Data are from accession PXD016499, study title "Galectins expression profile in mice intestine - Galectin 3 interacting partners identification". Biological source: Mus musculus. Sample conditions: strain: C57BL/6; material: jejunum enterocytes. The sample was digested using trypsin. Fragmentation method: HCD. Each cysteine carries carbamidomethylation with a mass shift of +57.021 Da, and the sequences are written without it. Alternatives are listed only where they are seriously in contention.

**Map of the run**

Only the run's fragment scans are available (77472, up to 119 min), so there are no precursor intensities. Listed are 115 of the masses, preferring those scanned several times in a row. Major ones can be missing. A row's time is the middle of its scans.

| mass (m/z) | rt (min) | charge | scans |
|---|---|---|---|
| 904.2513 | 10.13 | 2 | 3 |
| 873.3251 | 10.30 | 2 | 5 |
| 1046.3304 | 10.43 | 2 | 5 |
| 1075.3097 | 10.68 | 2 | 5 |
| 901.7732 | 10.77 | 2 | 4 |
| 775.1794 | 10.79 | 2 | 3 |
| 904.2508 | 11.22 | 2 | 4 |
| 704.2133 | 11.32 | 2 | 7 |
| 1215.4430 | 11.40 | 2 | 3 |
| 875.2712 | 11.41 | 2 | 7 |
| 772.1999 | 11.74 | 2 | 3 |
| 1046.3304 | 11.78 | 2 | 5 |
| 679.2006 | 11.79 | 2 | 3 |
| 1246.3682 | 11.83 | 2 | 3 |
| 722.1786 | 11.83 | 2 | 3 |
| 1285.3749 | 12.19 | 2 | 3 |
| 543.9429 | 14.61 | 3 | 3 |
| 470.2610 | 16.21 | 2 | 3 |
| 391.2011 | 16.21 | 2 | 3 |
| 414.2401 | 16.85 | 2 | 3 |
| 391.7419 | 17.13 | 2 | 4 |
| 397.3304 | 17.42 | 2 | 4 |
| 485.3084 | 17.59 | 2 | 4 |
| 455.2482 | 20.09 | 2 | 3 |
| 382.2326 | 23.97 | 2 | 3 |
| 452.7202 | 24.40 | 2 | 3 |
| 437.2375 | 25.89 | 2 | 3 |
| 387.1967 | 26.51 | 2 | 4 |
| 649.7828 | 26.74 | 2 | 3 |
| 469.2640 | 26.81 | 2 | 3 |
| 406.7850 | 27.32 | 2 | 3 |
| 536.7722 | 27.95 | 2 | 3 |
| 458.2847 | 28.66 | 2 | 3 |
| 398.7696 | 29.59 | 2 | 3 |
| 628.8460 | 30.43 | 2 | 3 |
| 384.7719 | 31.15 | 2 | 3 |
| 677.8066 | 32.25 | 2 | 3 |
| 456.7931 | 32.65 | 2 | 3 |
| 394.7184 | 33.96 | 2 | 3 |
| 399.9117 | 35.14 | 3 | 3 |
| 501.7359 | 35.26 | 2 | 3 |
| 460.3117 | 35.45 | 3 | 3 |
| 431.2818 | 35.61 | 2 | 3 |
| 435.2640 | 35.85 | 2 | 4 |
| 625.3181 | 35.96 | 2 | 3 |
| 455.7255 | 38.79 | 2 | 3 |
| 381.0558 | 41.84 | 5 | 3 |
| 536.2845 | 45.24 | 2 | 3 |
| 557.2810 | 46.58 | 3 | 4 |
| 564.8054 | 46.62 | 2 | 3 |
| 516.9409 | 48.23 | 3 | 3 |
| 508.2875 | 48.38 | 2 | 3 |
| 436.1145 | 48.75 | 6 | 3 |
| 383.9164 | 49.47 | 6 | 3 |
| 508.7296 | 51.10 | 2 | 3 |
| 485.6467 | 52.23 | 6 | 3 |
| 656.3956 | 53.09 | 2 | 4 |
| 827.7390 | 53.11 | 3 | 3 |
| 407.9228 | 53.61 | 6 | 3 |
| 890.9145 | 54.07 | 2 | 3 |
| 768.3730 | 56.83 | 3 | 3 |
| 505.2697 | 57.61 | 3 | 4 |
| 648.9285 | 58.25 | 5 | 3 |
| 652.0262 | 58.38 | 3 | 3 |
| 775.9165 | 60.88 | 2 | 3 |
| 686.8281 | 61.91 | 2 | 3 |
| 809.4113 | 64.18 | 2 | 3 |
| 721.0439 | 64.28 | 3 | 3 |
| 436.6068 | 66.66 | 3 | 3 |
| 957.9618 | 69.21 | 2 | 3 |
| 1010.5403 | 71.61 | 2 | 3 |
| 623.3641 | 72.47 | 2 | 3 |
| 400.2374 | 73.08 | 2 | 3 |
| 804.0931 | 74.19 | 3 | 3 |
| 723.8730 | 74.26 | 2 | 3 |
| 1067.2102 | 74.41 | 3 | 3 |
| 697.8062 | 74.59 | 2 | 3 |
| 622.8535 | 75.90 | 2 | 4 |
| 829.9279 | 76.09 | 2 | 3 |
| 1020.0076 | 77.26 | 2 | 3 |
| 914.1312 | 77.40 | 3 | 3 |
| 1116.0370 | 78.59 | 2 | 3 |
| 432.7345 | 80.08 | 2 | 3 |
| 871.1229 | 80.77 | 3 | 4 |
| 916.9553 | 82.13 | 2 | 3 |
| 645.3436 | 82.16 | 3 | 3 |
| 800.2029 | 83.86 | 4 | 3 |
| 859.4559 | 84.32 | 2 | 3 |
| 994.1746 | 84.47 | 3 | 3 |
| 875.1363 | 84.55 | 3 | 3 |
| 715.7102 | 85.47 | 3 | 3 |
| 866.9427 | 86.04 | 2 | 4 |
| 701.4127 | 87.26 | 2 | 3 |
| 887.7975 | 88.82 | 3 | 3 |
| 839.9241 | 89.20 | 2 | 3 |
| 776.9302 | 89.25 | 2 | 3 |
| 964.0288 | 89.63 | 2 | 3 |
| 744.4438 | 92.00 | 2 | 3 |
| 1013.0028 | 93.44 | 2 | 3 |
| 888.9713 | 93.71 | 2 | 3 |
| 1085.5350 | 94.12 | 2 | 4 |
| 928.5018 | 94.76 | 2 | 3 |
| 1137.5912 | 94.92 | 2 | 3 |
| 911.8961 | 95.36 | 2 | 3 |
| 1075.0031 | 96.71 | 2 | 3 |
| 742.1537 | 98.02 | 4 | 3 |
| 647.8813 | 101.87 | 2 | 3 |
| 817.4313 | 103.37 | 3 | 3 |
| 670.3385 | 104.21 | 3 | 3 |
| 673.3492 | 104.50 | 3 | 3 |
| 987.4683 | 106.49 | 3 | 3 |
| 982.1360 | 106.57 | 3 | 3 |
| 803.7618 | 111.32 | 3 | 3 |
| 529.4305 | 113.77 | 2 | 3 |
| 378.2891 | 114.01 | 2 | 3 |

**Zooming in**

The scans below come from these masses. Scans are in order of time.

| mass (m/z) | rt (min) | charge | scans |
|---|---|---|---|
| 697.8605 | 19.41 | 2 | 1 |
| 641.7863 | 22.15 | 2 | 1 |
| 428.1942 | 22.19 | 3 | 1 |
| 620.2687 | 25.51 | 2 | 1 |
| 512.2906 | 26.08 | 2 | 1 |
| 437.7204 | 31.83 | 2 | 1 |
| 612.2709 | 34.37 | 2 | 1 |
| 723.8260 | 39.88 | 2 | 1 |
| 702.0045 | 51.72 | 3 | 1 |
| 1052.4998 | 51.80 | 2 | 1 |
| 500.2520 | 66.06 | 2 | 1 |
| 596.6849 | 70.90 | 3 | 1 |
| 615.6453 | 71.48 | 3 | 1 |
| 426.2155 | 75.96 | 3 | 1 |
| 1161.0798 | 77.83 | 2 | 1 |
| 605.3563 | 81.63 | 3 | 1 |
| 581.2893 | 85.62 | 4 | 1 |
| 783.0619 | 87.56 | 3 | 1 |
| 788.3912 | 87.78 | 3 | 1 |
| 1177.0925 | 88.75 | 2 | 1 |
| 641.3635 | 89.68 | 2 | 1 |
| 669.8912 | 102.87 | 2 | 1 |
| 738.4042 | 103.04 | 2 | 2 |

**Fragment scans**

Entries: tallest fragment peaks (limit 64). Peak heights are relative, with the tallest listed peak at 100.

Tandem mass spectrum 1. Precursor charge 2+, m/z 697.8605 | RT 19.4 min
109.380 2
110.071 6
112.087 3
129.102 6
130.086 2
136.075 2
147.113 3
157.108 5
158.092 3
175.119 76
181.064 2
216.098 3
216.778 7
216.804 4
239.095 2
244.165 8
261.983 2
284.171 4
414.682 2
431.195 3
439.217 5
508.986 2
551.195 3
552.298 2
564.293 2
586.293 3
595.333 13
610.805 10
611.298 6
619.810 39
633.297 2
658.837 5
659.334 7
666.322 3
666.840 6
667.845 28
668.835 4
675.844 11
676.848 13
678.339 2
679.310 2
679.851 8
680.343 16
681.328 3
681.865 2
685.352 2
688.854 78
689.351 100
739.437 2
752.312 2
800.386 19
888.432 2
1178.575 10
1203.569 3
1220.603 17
First choice: RTAQEVDTYRR, strong
Ions assigned: 175.119: y1, 595.333: y4, 619.810: y10++, 586.293: b5, 800.386: b7, 1220.603: b10, 610.805: b10++, 157.108: y1-H2O, 158.092: y1-NH3, 611.298: y10-NH3++, 1203.569: b10-NH3, 688.854: parent-H2O++, 689.351: parent-NH3++, 112.087: imm R-NH3, 136.075: imm Y

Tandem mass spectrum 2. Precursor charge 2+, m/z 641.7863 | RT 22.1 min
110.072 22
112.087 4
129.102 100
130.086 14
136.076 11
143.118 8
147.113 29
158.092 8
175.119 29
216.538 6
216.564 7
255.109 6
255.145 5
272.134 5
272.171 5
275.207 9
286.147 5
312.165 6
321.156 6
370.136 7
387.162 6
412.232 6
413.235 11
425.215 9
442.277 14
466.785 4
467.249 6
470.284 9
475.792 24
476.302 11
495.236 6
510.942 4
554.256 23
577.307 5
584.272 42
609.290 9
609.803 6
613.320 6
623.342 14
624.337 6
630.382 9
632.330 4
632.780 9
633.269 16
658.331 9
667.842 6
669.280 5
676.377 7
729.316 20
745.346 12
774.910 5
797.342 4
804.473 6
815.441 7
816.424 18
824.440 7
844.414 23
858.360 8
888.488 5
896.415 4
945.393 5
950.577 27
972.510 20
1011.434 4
First choice: DRDVQDESYR, very strong
Ions assigned: 175.119: y1, 425.215: y3, 554.256: y4, 669.280: y5, 797.342: y6, 896.415: y7, 1011.434: y8, 584.272: y9++, 272.134: b2, 387.162: b3, 729.316: b6, 858.360: b7, 945.393: b8, 158.092: y1-NH3, 321.156: y2-NH3, 255.109: b2-NH3, 370.136: b3-NH3, 632.780: parent-H2O++, 633.269: parent-NH3++, 112.087: imm R-NH3, 136.076: imm Y

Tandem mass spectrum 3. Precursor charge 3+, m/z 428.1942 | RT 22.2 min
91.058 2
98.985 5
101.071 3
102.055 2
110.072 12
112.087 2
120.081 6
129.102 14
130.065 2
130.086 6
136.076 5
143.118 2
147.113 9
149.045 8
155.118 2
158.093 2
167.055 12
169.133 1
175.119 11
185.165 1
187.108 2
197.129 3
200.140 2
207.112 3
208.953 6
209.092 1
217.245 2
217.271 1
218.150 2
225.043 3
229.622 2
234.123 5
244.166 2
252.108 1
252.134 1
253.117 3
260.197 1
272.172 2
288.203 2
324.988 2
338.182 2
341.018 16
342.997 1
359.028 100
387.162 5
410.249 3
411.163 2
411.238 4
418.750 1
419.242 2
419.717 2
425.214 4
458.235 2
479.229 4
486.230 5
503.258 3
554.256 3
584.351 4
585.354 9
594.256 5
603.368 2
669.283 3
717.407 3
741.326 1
The same neutral mass as scan 2, in a different charge state and at about the same time. The peaks in common include scan 2's b3, y1, y3, y4 and y5.
First choice: DRDVQDESYR, strong
Ions assigned: 175.119: y1, 338.182: y2, 425.214: y3, 554.256: y4, 669.283: y5, 387.162: b3, 486.230: b4, 158.093: y1-NH3, 458.235: a4, 101.071: imm Q, 102.055: imm E, 112.087: imm R-NH3, 136.076: imm Y

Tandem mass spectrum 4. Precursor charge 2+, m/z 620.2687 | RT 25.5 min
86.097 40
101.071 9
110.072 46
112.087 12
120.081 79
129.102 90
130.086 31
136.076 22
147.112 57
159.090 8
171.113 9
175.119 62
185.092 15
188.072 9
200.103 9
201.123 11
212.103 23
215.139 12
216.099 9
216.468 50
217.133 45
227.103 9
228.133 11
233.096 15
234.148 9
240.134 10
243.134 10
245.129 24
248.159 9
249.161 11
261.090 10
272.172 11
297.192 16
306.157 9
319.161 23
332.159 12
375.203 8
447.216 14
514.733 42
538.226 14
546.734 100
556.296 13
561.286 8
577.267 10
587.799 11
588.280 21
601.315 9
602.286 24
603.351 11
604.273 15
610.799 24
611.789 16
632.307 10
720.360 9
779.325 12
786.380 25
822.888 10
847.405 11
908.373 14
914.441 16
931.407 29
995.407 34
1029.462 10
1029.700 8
First choice: FPSEM[+15.9949]NAQGDK, very strong
Ions assigned: 147.112: y1, 319.161: y3, 447.216: y4, 632.307: y6, 779.325: y7, 908.373: y8, 995.407: y9, 546.734: y10++, 245.129: b2, 332.159: b3, 129.102: y1-H2O, 130.086: y1-NH3, 931.407: y9-CH4SO, 514.733: y10-CH4SO++, 538.226: y10-NH3++, 217.133: a2, 101.071: imm Q, 120.081: imm F

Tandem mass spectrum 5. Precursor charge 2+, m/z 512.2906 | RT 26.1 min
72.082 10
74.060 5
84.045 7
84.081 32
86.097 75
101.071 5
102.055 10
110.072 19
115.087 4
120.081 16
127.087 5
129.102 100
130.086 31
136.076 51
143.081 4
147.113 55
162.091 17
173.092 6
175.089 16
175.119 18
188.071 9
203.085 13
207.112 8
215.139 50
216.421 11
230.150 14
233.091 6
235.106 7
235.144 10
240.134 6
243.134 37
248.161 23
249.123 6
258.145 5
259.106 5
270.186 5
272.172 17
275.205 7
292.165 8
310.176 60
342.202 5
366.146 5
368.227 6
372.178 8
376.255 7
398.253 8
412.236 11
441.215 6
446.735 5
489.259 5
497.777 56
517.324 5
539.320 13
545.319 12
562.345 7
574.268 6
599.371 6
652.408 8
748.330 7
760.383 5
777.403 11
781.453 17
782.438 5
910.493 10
First choice: LEELYTKK, very strong
Ions assigned: 147.113: y1, 275.205: y2, 376.255: y3, 539.320: y4, 652.408: y5, 781.453: y6, 910.493: y7, 243.134: b2, 372.178: b3, 129.102: y1-H2O, 130.086: y1-NH3, 446.735: y7-H2O++, 215.139: a2, 74.060: imm T, 84.045: imm E-H2O, 84.081: imm K-NH3, 86.097: imm L/I, 102.055: imm E, 136.076: imm Y

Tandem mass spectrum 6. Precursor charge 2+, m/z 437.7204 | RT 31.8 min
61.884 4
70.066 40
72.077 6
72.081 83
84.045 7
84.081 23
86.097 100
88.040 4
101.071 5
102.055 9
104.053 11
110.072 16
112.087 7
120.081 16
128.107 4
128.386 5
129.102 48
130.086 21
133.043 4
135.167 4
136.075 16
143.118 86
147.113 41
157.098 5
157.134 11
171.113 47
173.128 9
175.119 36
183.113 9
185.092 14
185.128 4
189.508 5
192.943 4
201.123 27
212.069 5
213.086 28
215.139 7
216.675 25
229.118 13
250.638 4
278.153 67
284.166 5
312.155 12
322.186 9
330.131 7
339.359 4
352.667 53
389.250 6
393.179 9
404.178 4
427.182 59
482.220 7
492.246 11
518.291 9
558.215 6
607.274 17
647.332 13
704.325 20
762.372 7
First choice: VAPDVDMK, very strong
Ions assigned: 147.113: y1, 278.153: y2, 393.179: y3, 492.246: y4, 607.274: y5, 704.325: y6, 352.667: y6++, 171.113: b2, 129.102: y1-H2O, 130.086: y1-NH3, 143.118: a2, 185.092: internal PD-CO, 213.086: internal PD, 312.155: internal PDV, 330.131: internal DVD, 427.182: internal PDVD, 70.066: imm P, 72.081: imm V, 84.081: imm K-NH3, 88.040: imm D, 104.053: imm M

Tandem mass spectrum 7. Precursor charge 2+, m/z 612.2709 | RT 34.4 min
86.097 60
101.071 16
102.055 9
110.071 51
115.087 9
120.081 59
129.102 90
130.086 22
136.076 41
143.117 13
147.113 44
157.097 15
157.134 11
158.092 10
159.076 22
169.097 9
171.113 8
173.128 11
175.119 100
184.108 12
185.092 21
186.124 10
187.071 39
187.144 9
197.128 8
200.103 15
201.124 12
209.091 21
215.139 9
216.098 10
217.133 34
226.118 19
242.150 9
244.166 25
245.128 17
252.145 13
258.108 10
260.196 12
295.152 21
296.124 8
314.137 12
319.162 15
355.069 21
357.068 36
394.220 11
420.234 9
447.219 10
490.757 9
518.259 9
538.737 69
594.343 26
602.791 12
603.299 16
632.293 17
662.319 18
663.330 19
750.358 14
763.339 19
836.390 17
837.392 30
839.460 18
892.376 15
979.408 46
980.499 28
Compared with scan 4, this peptide measures about 16.00 Da lighter. Shared peaks include that scan's b2, y1, y3, y4 and y6. Moved by the same mass, divided by the ion's charge: scan 4's y7 to 763.339, y8 to 892.376, y9 to 979.408, y10++ to 538.737.
First choice: FPSEMNAQGDK, very strong
Ions assigned: 147.113: y1, 319.162: y3, 447.219: y4, 518.259: y5, 632.293: y6, 763.339: y7, 892.376: y8, 979.408: y9, 538.737: y10++, 245.128: b2, 129.102: y1-H2O, 130.086: y1-NH3, 217.133: a2, 296.124: internal PSE-H2O, 314.137: internal PSE, 101.071: imm Q, 102.055: imm E, 120.081: imm F

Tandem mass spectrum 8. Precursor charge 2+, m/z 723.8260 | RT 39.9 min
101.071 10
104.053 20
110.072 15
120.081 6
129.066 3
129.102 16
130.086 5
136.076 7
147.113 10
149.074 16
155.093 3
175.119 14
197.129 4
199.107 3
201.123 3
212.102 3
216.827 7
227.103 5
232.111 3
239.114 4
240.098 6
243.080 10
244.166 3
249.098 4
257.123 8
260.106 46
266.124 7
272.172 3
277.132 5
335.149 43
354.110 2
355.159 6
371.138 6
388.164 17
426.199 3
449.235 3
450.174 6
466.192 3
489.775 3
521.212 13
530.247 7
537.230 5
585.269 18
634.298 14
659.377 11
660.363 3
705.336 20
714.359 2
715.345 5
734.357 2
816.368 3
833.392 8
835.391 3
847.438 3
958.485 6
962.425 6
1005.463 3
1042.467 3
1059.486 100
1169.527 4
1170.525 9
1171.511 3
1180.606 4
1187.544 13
First choice: MQQPEQALADCR, very strong
Ions assigned: 175.119: y1, 335.149: y2, 450.174: y3, 521.212: y4, 634.298: y5, 705.336: y6, 833.392: y7, 962.425: y8, 1059.486: y9, 530.247: y9++, 1187.544: y10, 260.106: b2, 388.164: b3, 816.368: y7-NH3, 1042.467: y9-NH3, 1169.527: y10-H2O, 1170.525: y10-NH3, 585.269: y10-H2O++, 243.080: b2-NH3, 371.138: b3-NH3, 232.111: a2, 199.107: internal PE-CO, 227.103: internal PE, 257.123: internal QQ, 355.159: internal QPE, 426.199: internal PEQA, 101.071: imm Q, 104.053: imm M

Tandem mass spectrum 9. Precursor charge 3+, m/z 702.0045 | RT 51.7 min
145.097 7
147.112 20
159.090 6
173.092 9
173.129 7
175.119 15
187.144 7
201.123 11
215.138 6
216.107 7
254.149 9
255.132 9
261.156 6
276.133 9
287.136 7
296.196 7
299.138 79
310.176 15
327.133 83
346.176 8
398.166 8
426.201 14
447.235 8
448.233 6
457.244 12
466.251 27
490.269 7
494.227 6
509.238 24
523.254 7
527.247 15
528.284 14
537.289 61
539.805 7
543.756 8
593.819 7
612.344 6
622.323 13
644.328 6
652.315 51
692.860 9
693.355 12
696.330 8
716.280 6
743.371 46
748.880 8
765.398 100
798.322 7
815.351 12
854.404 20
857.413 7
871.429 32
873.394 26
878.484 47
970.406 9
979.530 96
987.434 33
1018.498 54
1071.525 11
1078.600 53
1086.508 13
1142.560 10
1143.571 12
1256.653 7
First choice: ATVKDENDNVFQSQAFYK, very strong
Ions assigned: 147.112: y1, 310.176: y2, 457.244: y3, 528.284: y4, 743.371: y6, 871.429: y7, 1018.498: y8, 173.092: b2, 644.328: b6, 873.394: b8, 987.434: b9, 494.227: b9++, 1086.508: b10, 543.756: b10++, 854.404: y7-NH3, 254.149: b3-H2O, 970.406: b9-NH3, 145.097: a2, 696.330: parent-NH3+++, 287.136: internal SQA

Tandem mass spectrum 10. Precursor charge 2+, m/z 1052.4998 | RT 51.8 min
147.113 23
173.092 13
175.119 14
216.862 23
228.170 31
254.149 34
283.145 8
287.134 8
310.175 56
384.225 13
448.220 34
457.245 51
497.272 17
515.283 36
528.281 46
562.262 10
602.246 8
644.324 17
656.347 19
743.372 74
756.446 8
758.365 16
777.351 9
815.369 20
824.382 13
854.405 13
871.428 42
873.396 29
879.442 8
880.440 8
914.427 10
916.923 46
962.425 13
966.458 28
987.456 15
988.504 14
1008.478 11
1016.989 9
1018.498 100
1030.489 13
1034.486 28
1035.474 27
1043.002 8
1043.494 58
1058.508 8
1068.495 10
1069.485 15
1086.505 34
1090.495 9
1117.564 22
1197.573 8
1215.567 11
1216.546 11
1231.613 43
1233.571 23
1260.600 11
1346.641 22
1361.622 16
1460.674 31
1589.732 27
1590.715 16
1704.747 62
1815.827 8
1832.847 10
Same neutral mass as scan 9, in a different charge state and at about the same time. The peaks in common include that scan's b10, y1, y2, y3, y4, y6, y7 and y8.
First choice: ATVKDENDNVFQSQAFYK, very strong
Ions assigned: 147.113: y1, 310.175: y2, 457.245: y3, 528.281: y4, 656.347: y5, 743.372: y6, 871.428: y7, 1018.498: y8, 1117.564: y9, 1231.613: y10, 1346.641: y11, 1460.674: y12, 1589.732: y13, 1704.747: y14, 1832.847: y15, 916.923: y15++, 966.458: y16++, 1016.989: y17++, 173.092: b2, 515.283: b5, 644.324: b6, 758.365: b7, 873.396: b8, 1086.505: b10, 1233.571: b11, 1361.622: b12, 824.382: b15++, 854.405: y7-NH3, 1815.827: y15-NH3, 1008.478: y17-NH3++, 254.149: b3-H2O, 497.272: b5-H2O, 1068.495: b10-H2O, 1069.485: b10-NH3, 1215.567: b11-H2O, 1216.546: b11-NH3, 815.369: b15-H2O++, 1058.508: a10, 1043.494: parent-H2O++, 228.170: internal VK, 287.134: internal SQA

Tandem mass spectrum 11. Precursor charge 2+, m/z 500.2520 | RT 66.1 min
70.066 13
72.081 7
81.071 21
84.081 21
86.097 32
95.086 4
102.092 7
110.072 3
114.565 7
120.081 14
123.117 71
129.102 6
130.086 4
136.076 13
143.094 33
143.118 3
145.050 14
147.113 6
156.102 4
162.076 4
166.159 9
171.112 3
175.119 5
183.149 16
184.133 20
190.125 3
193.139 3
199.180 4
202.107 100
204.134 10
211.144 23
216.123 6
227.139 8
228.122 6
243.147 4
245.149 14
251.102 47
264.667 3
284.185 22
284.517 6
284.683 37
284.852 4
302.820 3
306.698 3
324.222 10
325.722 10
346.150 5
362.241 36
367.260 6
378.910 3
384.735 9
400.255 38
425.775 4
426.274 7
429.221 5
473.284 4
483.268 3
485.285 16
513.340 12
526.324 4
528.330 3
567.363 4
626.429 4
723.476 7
First choice: IGFEGMFAK, strong
Ions assigned: 147.113: y1, 171.112: b2, 129.102: y1-H2O, 130.086: y1-NH3, 429.221: b4-H2O, 143.118: a2, 84.081: imm K-NH3, 86.097: imm L/I, 120.081: imm F

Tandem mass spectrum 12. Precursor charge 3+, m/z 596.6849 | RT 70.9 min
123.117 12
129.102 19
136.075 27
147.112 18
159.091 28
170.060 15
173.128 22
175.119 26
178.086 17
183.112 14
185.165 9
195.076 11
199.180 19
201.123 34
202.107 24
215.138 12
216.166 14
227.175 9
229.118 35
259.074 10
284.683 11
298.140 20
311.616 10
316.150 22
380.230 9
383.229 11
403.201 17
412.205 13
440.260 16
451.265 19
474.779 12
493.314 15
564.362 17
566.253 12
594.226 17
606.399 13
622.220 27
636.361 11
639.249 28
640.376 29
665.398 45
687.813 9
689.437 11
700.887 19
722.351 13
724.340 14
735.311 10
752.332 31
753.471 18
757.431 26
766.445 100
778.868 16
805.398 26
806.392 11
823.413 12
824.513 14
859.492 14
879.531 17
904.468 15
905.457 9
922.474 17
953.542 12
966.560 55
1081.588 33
First choice: ILH[+15.9949]LLTQEALSIHGVK, strong
Ions assigned: 147.112: y1, 440.260: y4, 640.376: y6, 753.471: y7, 824.513: y8, 953.542: y9, 1081.588: y10, 227.175: b2, 380.230: b3, 493.314: b4, 606.399: b5, 129.102: y1-H2O, 689.437: b6-H2O, 199.180: a2

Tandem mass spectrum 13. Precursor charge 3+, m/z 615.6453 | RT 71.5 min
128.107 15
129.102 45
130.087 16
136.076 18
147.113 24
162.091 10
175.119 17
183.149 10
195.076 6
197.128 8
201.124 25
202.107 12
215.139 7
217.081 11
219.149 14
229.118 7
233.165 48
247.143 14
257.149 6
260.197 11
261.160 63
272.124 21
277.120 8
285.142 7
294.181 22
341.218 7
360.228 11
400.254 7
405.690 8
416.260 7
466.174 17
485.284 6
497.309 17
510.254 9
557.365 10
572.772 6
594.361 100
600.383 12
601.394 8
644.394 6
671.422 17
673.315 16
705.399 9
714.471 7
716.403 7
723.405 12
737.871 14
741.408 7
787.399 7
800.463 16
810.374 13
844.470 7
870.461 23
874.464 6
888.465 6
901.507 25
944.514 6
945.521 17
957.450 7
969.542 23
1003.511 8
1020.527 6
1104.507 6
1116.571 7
First choice: GDVVKEIFFHYSEFK, very strong
Ions assigned: 147.113: y1, 294.181: y2, 510.254: y4, 673.315: y5, 810.374: y6, 405.690: y6++, 957.450: y7, 1104.507: y8, 737.871: y11++, 787.399: y12++, 272.124: b3, 741.408: b7, 129.102: y1-H2O, 130.087: y1-NH3, 723.405: b7-H2O, 870.461: b8-H2O, 136.076: imm Y
Probably co-isolated: IFVFEPPPGVK (2+, m/z 615.35): 261.160: b2, 360.228: b3, 400.254: y4, 497.309: y5, 594.361: y6, 969.542: y9

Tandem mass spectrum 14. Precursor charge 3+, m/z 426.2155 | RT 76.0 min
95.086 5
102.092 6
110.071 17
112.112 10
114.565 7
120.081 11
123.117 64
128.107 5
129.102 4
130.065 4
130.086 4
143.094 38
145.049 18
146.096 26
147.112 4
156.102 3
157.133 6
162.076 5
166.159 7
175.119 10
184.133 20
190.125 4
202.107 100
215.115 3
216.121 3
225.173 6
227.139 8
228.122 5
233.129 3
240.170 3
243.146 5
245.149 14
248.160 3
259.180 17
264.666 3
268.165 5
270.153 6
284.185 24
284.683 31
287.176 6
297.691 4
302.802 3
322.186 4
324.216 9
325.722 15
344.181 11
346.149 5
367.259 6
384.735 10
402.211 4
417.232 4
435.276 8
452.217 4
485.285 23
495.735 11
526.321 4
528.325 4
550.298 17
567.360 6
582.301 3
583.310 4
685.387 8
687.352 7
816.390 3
First choice: [+26.0157]-IFSSEHDIFR, moderate
Ions assigned: 175.119: y1, 322.186: y2, 435.276: y3, 550.298: y4, 687.352: y5, 344.181: y5++, 816.390: y6, 452.217: y7++, 495.735: y8++, 287.176: b2, 112.112: a1, 259.180: a2, 110.071: imm H, 120.081: imm F

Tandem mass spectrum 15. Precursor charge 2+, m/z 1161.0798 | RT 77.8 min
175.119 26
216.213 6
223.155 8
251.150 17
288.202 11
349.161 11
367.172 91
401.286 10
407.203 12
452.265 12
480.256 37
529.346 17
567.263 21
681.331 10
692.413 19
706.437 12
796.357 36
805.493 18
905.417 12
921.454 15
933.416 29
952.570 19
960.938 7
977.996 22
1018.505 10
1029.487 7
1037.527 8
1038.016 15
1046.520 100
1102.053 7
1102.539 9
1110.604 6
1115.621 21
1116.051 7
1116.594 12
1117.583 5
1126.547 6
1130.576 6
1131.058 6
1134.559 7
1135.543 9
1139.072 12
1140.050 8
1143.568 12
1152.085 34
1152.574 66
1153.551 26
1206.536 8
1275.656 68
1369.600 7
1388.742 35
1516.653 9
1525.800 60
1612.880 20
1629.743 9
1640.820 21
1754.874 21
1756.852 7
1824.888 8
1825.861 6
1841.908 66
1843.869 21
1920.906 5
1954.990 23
First choice: TQHLSNDHICYFLYQILR, very strong
Ions assigned: 175.119: y1, 288.202: y2, 401.286: y3, 529.346: y4, 692.413: y5, 805.493: y6, 952.570: y7, 1115.621: y8, 1275.656: y9, 1388.742: y10, 1525.800: y11, 1640.820: y12, 1754.874: y13, 1841.908: y14, 921.454: y14++, 1954.990: y15, 977.996: y15++, 367.172: b3, 480.256: b4, 681.331: b6, 796.357: b7, 933.416: b8, 1206.536: b10, 1369.600: b11, 1516.653: b12, 1629.743: b13, 960.938: b15++, 1824.888: y14-NH3, 1037.527: y16-H2O++, 1038.016: y16-NH3++, 1102.053: y17-NH3++, 349.161: b3-H2O, 1029.487: b9-NH3, 452.265: a4, 905.417: a8, 1152.085: parent-H2O++, 1152.574: parent-NH3++, 223.155: internal HL-CO, 251.150: internal HL

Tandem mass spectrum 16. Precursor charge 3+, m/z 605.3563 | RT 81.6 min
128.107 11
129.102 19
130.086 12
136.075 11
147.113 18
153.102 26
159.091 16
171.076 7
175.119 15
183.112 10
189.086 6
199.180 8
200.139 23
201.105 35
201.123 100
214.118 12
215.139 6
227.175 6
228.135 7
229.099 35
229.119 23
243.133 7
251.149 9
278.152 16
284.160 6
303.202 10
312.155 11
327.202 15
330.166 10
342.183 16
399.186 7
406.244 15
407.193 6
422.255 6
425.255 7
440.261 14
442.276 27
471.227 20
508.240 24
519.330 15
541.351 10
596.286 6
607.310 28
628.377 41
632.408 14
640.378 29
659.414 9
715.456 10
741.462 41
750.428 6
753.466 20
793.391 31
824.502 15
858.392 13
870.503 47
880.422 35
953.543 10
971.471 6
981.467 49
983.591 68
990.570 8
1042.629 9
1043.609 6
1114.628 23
Against scan 12, this peptide measures about 26.01 Da heavier. Recurring here: scan 12's y1, y4, y6, y7, y8 and y9. Shifted by that mass: that scan's b3 to 406.244, b4 to 519.330, b5 to 632.408.
First choice: [+42.0106]-ILHLLTQEALSIHGVK, weak
Ions assigned: 147.113: y1, 303.202: y3, 440.261: y4, 640.378: y6, 753.466: y7, 824.502: y8, 953.543: y9, 406.244: b3, 519.330: b4, 632.408: b5, 990.570: b8, 129.102: y1-H2O, 130.086: y1-NH3, 715.456: b6-H2O, 422.255: b7-H2O++, 128.107: a1

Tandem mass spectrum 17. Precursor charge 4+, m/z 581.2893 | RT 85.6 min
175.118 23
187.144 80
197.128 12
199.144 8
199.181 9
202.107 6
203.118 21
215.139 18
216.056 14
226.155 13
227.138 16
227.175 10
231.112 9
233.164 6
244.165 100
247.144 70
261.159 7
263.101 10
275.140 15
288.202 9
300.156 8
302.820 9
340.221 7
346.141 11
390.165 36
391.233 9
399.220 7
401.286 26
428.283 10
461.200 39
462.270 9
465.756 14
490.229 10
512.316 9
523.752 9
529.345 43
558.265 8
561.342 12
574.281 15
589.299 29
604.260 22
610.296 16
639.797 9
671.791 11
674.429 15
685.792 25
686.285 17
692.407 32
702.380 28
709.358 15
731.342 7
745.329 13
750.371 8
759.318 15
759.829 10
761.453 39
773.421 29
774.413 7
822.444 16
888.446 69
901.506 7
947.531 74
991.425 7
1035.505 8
Compared with scan 15, the neutral mass is about 0.98 Da heavier. Recurring here: scan 15's y1, y2, y3, y4 and y5.
First choice: TQHLSN[+0.9840]DHICYFLYQILR, moderate; or TQ[+0.9840]HLSNDHICYFLYQILR, very weak
The doubt is over which residue is modified.
Ions assigned for the leading candidate: 175.118: y1, 288.202: y2, 401.286: y3, 529.345: y4, 692.407: y5, 604.260: b10++, 685.792: b11++, 759.318: b12++, 512.316: y4-NH3, 275.140: b5-H2O++, 390.165: b7-H2O++

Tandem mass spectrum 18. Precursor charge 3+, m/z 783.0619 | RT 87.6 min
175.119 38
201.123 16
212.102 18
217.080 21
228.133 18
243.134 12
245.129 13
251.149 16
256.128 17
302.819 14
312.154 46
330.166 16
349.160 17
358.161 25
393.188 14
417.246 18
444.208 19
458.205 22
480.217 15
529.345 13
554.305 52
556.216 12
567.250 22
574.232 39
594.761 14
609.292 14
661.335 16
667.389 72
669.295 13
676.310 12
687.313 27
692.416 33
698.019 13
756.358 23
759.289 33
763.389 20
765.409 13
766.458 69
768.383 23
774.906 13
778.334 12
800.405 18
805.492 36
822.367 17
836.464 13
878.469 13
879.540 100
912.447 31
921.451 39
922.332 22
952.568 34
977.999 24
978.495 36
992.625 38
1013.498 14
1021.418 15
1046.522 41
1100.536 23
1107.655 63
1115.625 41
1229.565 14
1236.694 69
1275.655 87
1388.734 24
Against scan 15, the neutral mass is about 26.02 Da heavier. Recurring here: that scan's y5, y6, y7, y8, y9, y10, y14++ and y15++. Shifted by that mass: that scan's b3 to 393.188, b7 to 822.367.
First choice: [+26.0157]-TQHLSNDHICYFLYQILR, weak
Ions assigned: 175.119: y1, 529.345: y4, 692.416: y5, 805.492: y6, 952.568: y7, 1115.625: y8, 1275.655: y9, 1388.734: y10, 921.451: y14++, 977.999: y15++, 1046.522: y16++, 698.019: y16+++, 256.128: b2, 393.188: b3, 822.367: b7, 480.217: b8++, 912.447: y14-H2O++, 245.129: b4-NH3++, 228.133: a2, 978.495: y15++ M+1

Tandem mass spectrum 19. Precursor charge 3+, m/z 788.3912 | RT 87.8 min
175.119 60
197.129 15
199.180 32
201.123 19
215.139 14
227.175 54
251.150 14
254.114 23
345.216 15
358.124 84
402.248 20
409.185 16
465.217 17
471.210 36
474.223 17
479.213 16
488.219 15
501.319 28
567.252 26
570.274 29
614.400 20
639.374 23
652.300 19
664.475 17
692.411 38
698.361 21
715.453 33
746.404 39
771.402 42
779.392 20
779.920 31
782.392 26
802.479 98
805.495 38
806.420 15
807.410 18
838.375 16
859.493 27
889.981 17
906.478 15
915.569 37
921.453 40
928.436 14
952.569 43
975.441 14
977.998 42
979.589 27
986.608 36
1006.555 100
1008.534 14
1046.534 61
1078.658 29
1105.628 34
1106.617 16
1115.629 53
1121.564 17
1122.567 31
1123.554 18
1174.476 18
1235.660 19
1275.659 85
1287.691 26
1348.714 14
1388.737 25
Against scan 15, the neutral mass is about 42.01 Da heavier. The peaks in common include scan 15's y5, y6, y7, y8, y9, y10, y14++ and y15++. Moved by the same mass: scan 15's b3 to 409.185, b7 to 838.375, b8 to 975.441.
First choice: [+42.0106]-TQHLSNDHICYFLYQILR, moderate
Ions assigned: 175.119: y1, 692.411: y5, 805.495: y6, 952.569: y7, 1115.629: y8, 1275.659: y9, 1388.737: y10, 921.453: y14++, 977.998: y15++, 1046.534: y16++, 409.185: b3, 838.375: b7, 975.441: b8, 488.219: b8++, 254.114: b2-H2O, 479.213: b8-H2O++, 782.392: parent-H2O+++

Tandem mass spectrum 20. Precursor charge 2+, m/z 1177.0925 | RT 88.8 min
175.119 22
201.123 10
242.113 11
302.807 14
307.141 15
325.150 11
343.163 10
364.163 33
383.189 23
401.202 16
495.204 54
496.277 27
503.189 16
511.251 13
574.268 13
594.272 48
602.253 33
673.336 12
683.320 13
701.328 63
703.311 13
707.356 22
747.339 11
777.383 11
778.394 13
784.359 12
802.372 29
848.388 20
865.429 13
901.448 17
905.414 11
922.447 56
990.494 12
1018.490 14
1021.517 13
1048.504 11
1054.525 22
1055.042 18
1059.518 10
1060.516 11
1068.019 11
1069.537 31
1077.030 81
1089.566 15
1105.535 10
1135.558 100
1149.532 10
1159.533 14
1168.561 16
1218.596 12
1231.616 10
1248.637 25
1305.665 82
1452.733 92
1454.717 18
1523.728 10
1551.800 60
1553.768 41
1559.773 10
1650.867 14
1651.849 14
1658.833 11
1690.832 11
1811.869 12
First choice: VTPGSTCVVFGLGGVGSAIVMGCK, very strong
Ions assigned: 307.141: y2, 364.163: y3, 495.204: y4, 594.272: y5, 707.356: y6, 778.394: y7, 865.429: y8, 922.447: y9, 1021.517: y10, 1135.558: y12, 1248.637: y13, 1305.665: y14, 1452.733: y15, 1551.800: y16, 1650.867: y17, 1077.030: y22++, 201.123: b2, 703.311: b7, 802.372: b8, 901.448: b9, 1048.504: b10, 1105.535: b11, 848.388: y8-NH3, 905.414: y9-NH3, 1060.516: y11-H2O, 1231.616: y13-NH3, 1068.019: y22-H2O++, 784.359: b8-H2O, 1168.561: parent-NH3++, 242.113: internal PGS, 343.163: internal TPGS, 503.189: internal PGSTC

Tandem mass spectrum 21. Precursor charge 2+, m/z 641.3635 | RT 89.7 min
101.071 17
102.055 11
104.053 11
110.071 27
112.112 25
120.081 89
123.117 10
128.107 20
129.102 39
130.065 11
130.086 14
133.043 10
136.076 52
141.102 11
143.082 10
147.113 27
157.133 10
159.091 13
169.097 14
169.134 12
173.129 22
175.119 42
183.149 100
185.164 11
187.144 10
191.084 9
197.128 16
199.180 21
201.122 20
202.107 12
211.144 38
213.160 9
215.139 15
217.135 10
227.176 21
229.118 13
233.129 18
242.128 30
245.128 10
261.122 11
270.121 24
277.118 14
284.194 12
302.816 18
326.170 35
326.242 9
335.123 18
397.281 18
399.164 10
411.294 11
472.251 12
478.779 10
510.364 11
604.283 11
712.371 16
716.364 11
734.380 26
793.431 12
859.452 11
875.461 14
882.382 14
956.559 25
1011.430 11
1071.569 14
First choice: [+26.0157]-ALDPALWTIQK, very weak
Ions assigned: 147.113: y1, 956.559: y8, 478.779: y8++, 1071.569: y9, 211.144: b2, 326.170: b3, 793.431: b7, 129.102: y1-H2O, 130.086: y1-NH3, 183.149: a2, 472.251: internal ALWT, 101.071: imm Q, 159.091: imm W

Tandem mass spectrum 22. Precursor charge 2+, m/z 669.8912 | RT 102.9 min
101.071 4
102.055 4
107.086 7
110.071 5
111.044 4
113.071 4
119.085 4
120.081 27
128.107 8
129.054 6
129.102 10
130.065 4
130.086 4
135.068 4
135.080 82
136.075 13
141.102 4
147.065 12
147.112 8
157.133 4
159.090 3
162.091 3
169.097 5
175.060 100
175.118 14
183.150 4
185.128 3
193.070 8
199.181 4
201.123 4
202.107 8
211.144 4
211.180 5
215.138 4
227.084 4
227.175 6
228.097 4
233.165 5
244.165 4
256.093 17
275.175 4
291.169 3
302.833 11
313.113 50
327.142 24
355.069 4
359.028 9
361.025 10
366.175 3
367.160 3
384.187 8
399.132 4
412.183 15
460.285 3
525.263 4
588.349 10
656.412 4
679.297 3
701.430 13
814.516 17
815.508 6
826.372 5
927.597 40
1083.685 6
First choice: [+26.0157]-NDGVLLLQALTR, strong
Ions assigned: 175.118: y1, 460.285: y4, 588.349: y5, 701.430: y6, 814.516: y7, 927.597: y8, 1083.685: y10, 256.093: b2, 313.113: b3, 412.183: b4, 525.263: b5, 113.071: a1, 228.097: a2, 384.187: a4, 101.071: imm Q

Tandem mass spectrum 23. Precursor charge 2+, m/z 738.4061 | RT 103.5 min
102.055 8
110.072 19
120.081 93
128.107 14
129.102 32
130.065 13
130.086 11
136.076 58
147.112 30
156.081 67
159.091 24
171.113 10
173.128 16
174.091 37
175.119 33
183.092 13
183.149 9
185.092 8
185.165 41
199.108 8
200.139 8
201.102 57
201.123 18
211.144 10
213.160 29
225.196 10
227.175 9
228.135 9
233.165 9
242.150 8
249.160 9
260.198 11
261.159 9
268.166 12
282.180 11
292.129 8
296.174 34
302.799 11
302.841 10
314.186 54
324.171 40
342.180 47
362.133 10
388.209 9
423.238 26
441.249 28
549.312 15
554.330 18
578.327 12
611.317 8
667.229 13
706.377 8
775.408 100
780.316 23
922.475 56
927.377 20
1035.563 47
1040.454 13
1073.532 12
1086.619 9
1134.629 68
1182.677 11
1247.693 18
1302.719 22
First choice: [+42.0106]-WIVLFPEGGFLR, moderate
Ions assigned: 175.119: y1, 549.312: y5, 775.408: y7, 388.209: y7++, 922.475: y8, 1035.563: y9, 1134.629: y10, 342.180: b2, 441.249: b3, 554.330: b4, 324.171: b2-H2O, 423.238: b3-H2O, 201.102: a1, 314.186: a2, 185.165: internal IV-CO, 213.160: internal IV, 233.165: internal LF-CO, 261.159: internal LF, 102.055: imm E, 120.081: imm F, 159.091: imm W

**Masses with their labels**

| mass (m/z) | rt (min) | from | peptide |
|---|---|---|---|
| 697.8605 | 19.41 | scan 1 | RTAQEVDTYRR |
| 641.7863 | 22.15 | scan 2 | DRDVQDESYR |
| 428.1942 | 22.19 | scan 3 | DRDVQDESYR |
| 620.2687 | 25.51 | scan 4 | FPSEM[+15.9949]NAQGDK |
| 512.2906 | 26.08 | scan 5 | LEELYTKK |
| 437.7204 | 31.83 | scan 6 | VAPDVDMK |
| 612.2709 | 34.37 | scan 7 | FPSEMNAQGDK |
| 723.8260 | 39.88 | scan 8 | MQQPEQALADCR |
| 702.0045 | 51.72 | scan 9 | ATVKDENDNVFQSQAFYK |
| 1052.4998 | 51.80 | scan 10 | ATVKDENDNVFQSQAFYK |
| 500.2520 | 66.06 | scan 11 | IGFEGMFAK |
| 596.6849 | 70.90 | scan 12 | ILH[+15.9949]LLTQEALSIHGVK |
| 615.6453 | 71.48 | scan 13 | GDVVKEIFFHYSEFK |
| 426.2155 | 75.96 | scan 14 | [+26.0157]-IFSSEHDIFR (uncertain) |
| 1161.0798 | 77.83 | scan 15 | TQHLSNDHICYFLYQILR |
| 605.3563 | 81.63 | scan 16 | [+42.0106]-ILHLLTQEALSIHGVK (uncertain) |
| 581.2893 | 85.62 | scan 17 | TQHLSN[+0.9840]DHICYFLYQILR (uncertain) |
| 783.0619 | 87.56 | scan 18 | [+26.0157]-TQHLSNDHICYFLYQILR (uncertain) |
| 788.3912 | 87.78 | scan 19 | [+42.0106]-TQHLSNDHICYFLYQILR (uncertain) |
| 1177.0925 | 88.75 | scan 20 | VTPGSTCVVFGLGGVGSAIVMGCK |
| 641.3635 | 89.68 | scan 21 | [+26.0157]-ALDPALWTIQK (only a guess) |
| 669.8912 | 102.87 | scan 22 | [+26.0157]-NDGVLLLQALTR |
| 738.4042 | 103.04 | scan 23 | [+42.0106]-WIVLFPEGGFLR (uncertain) |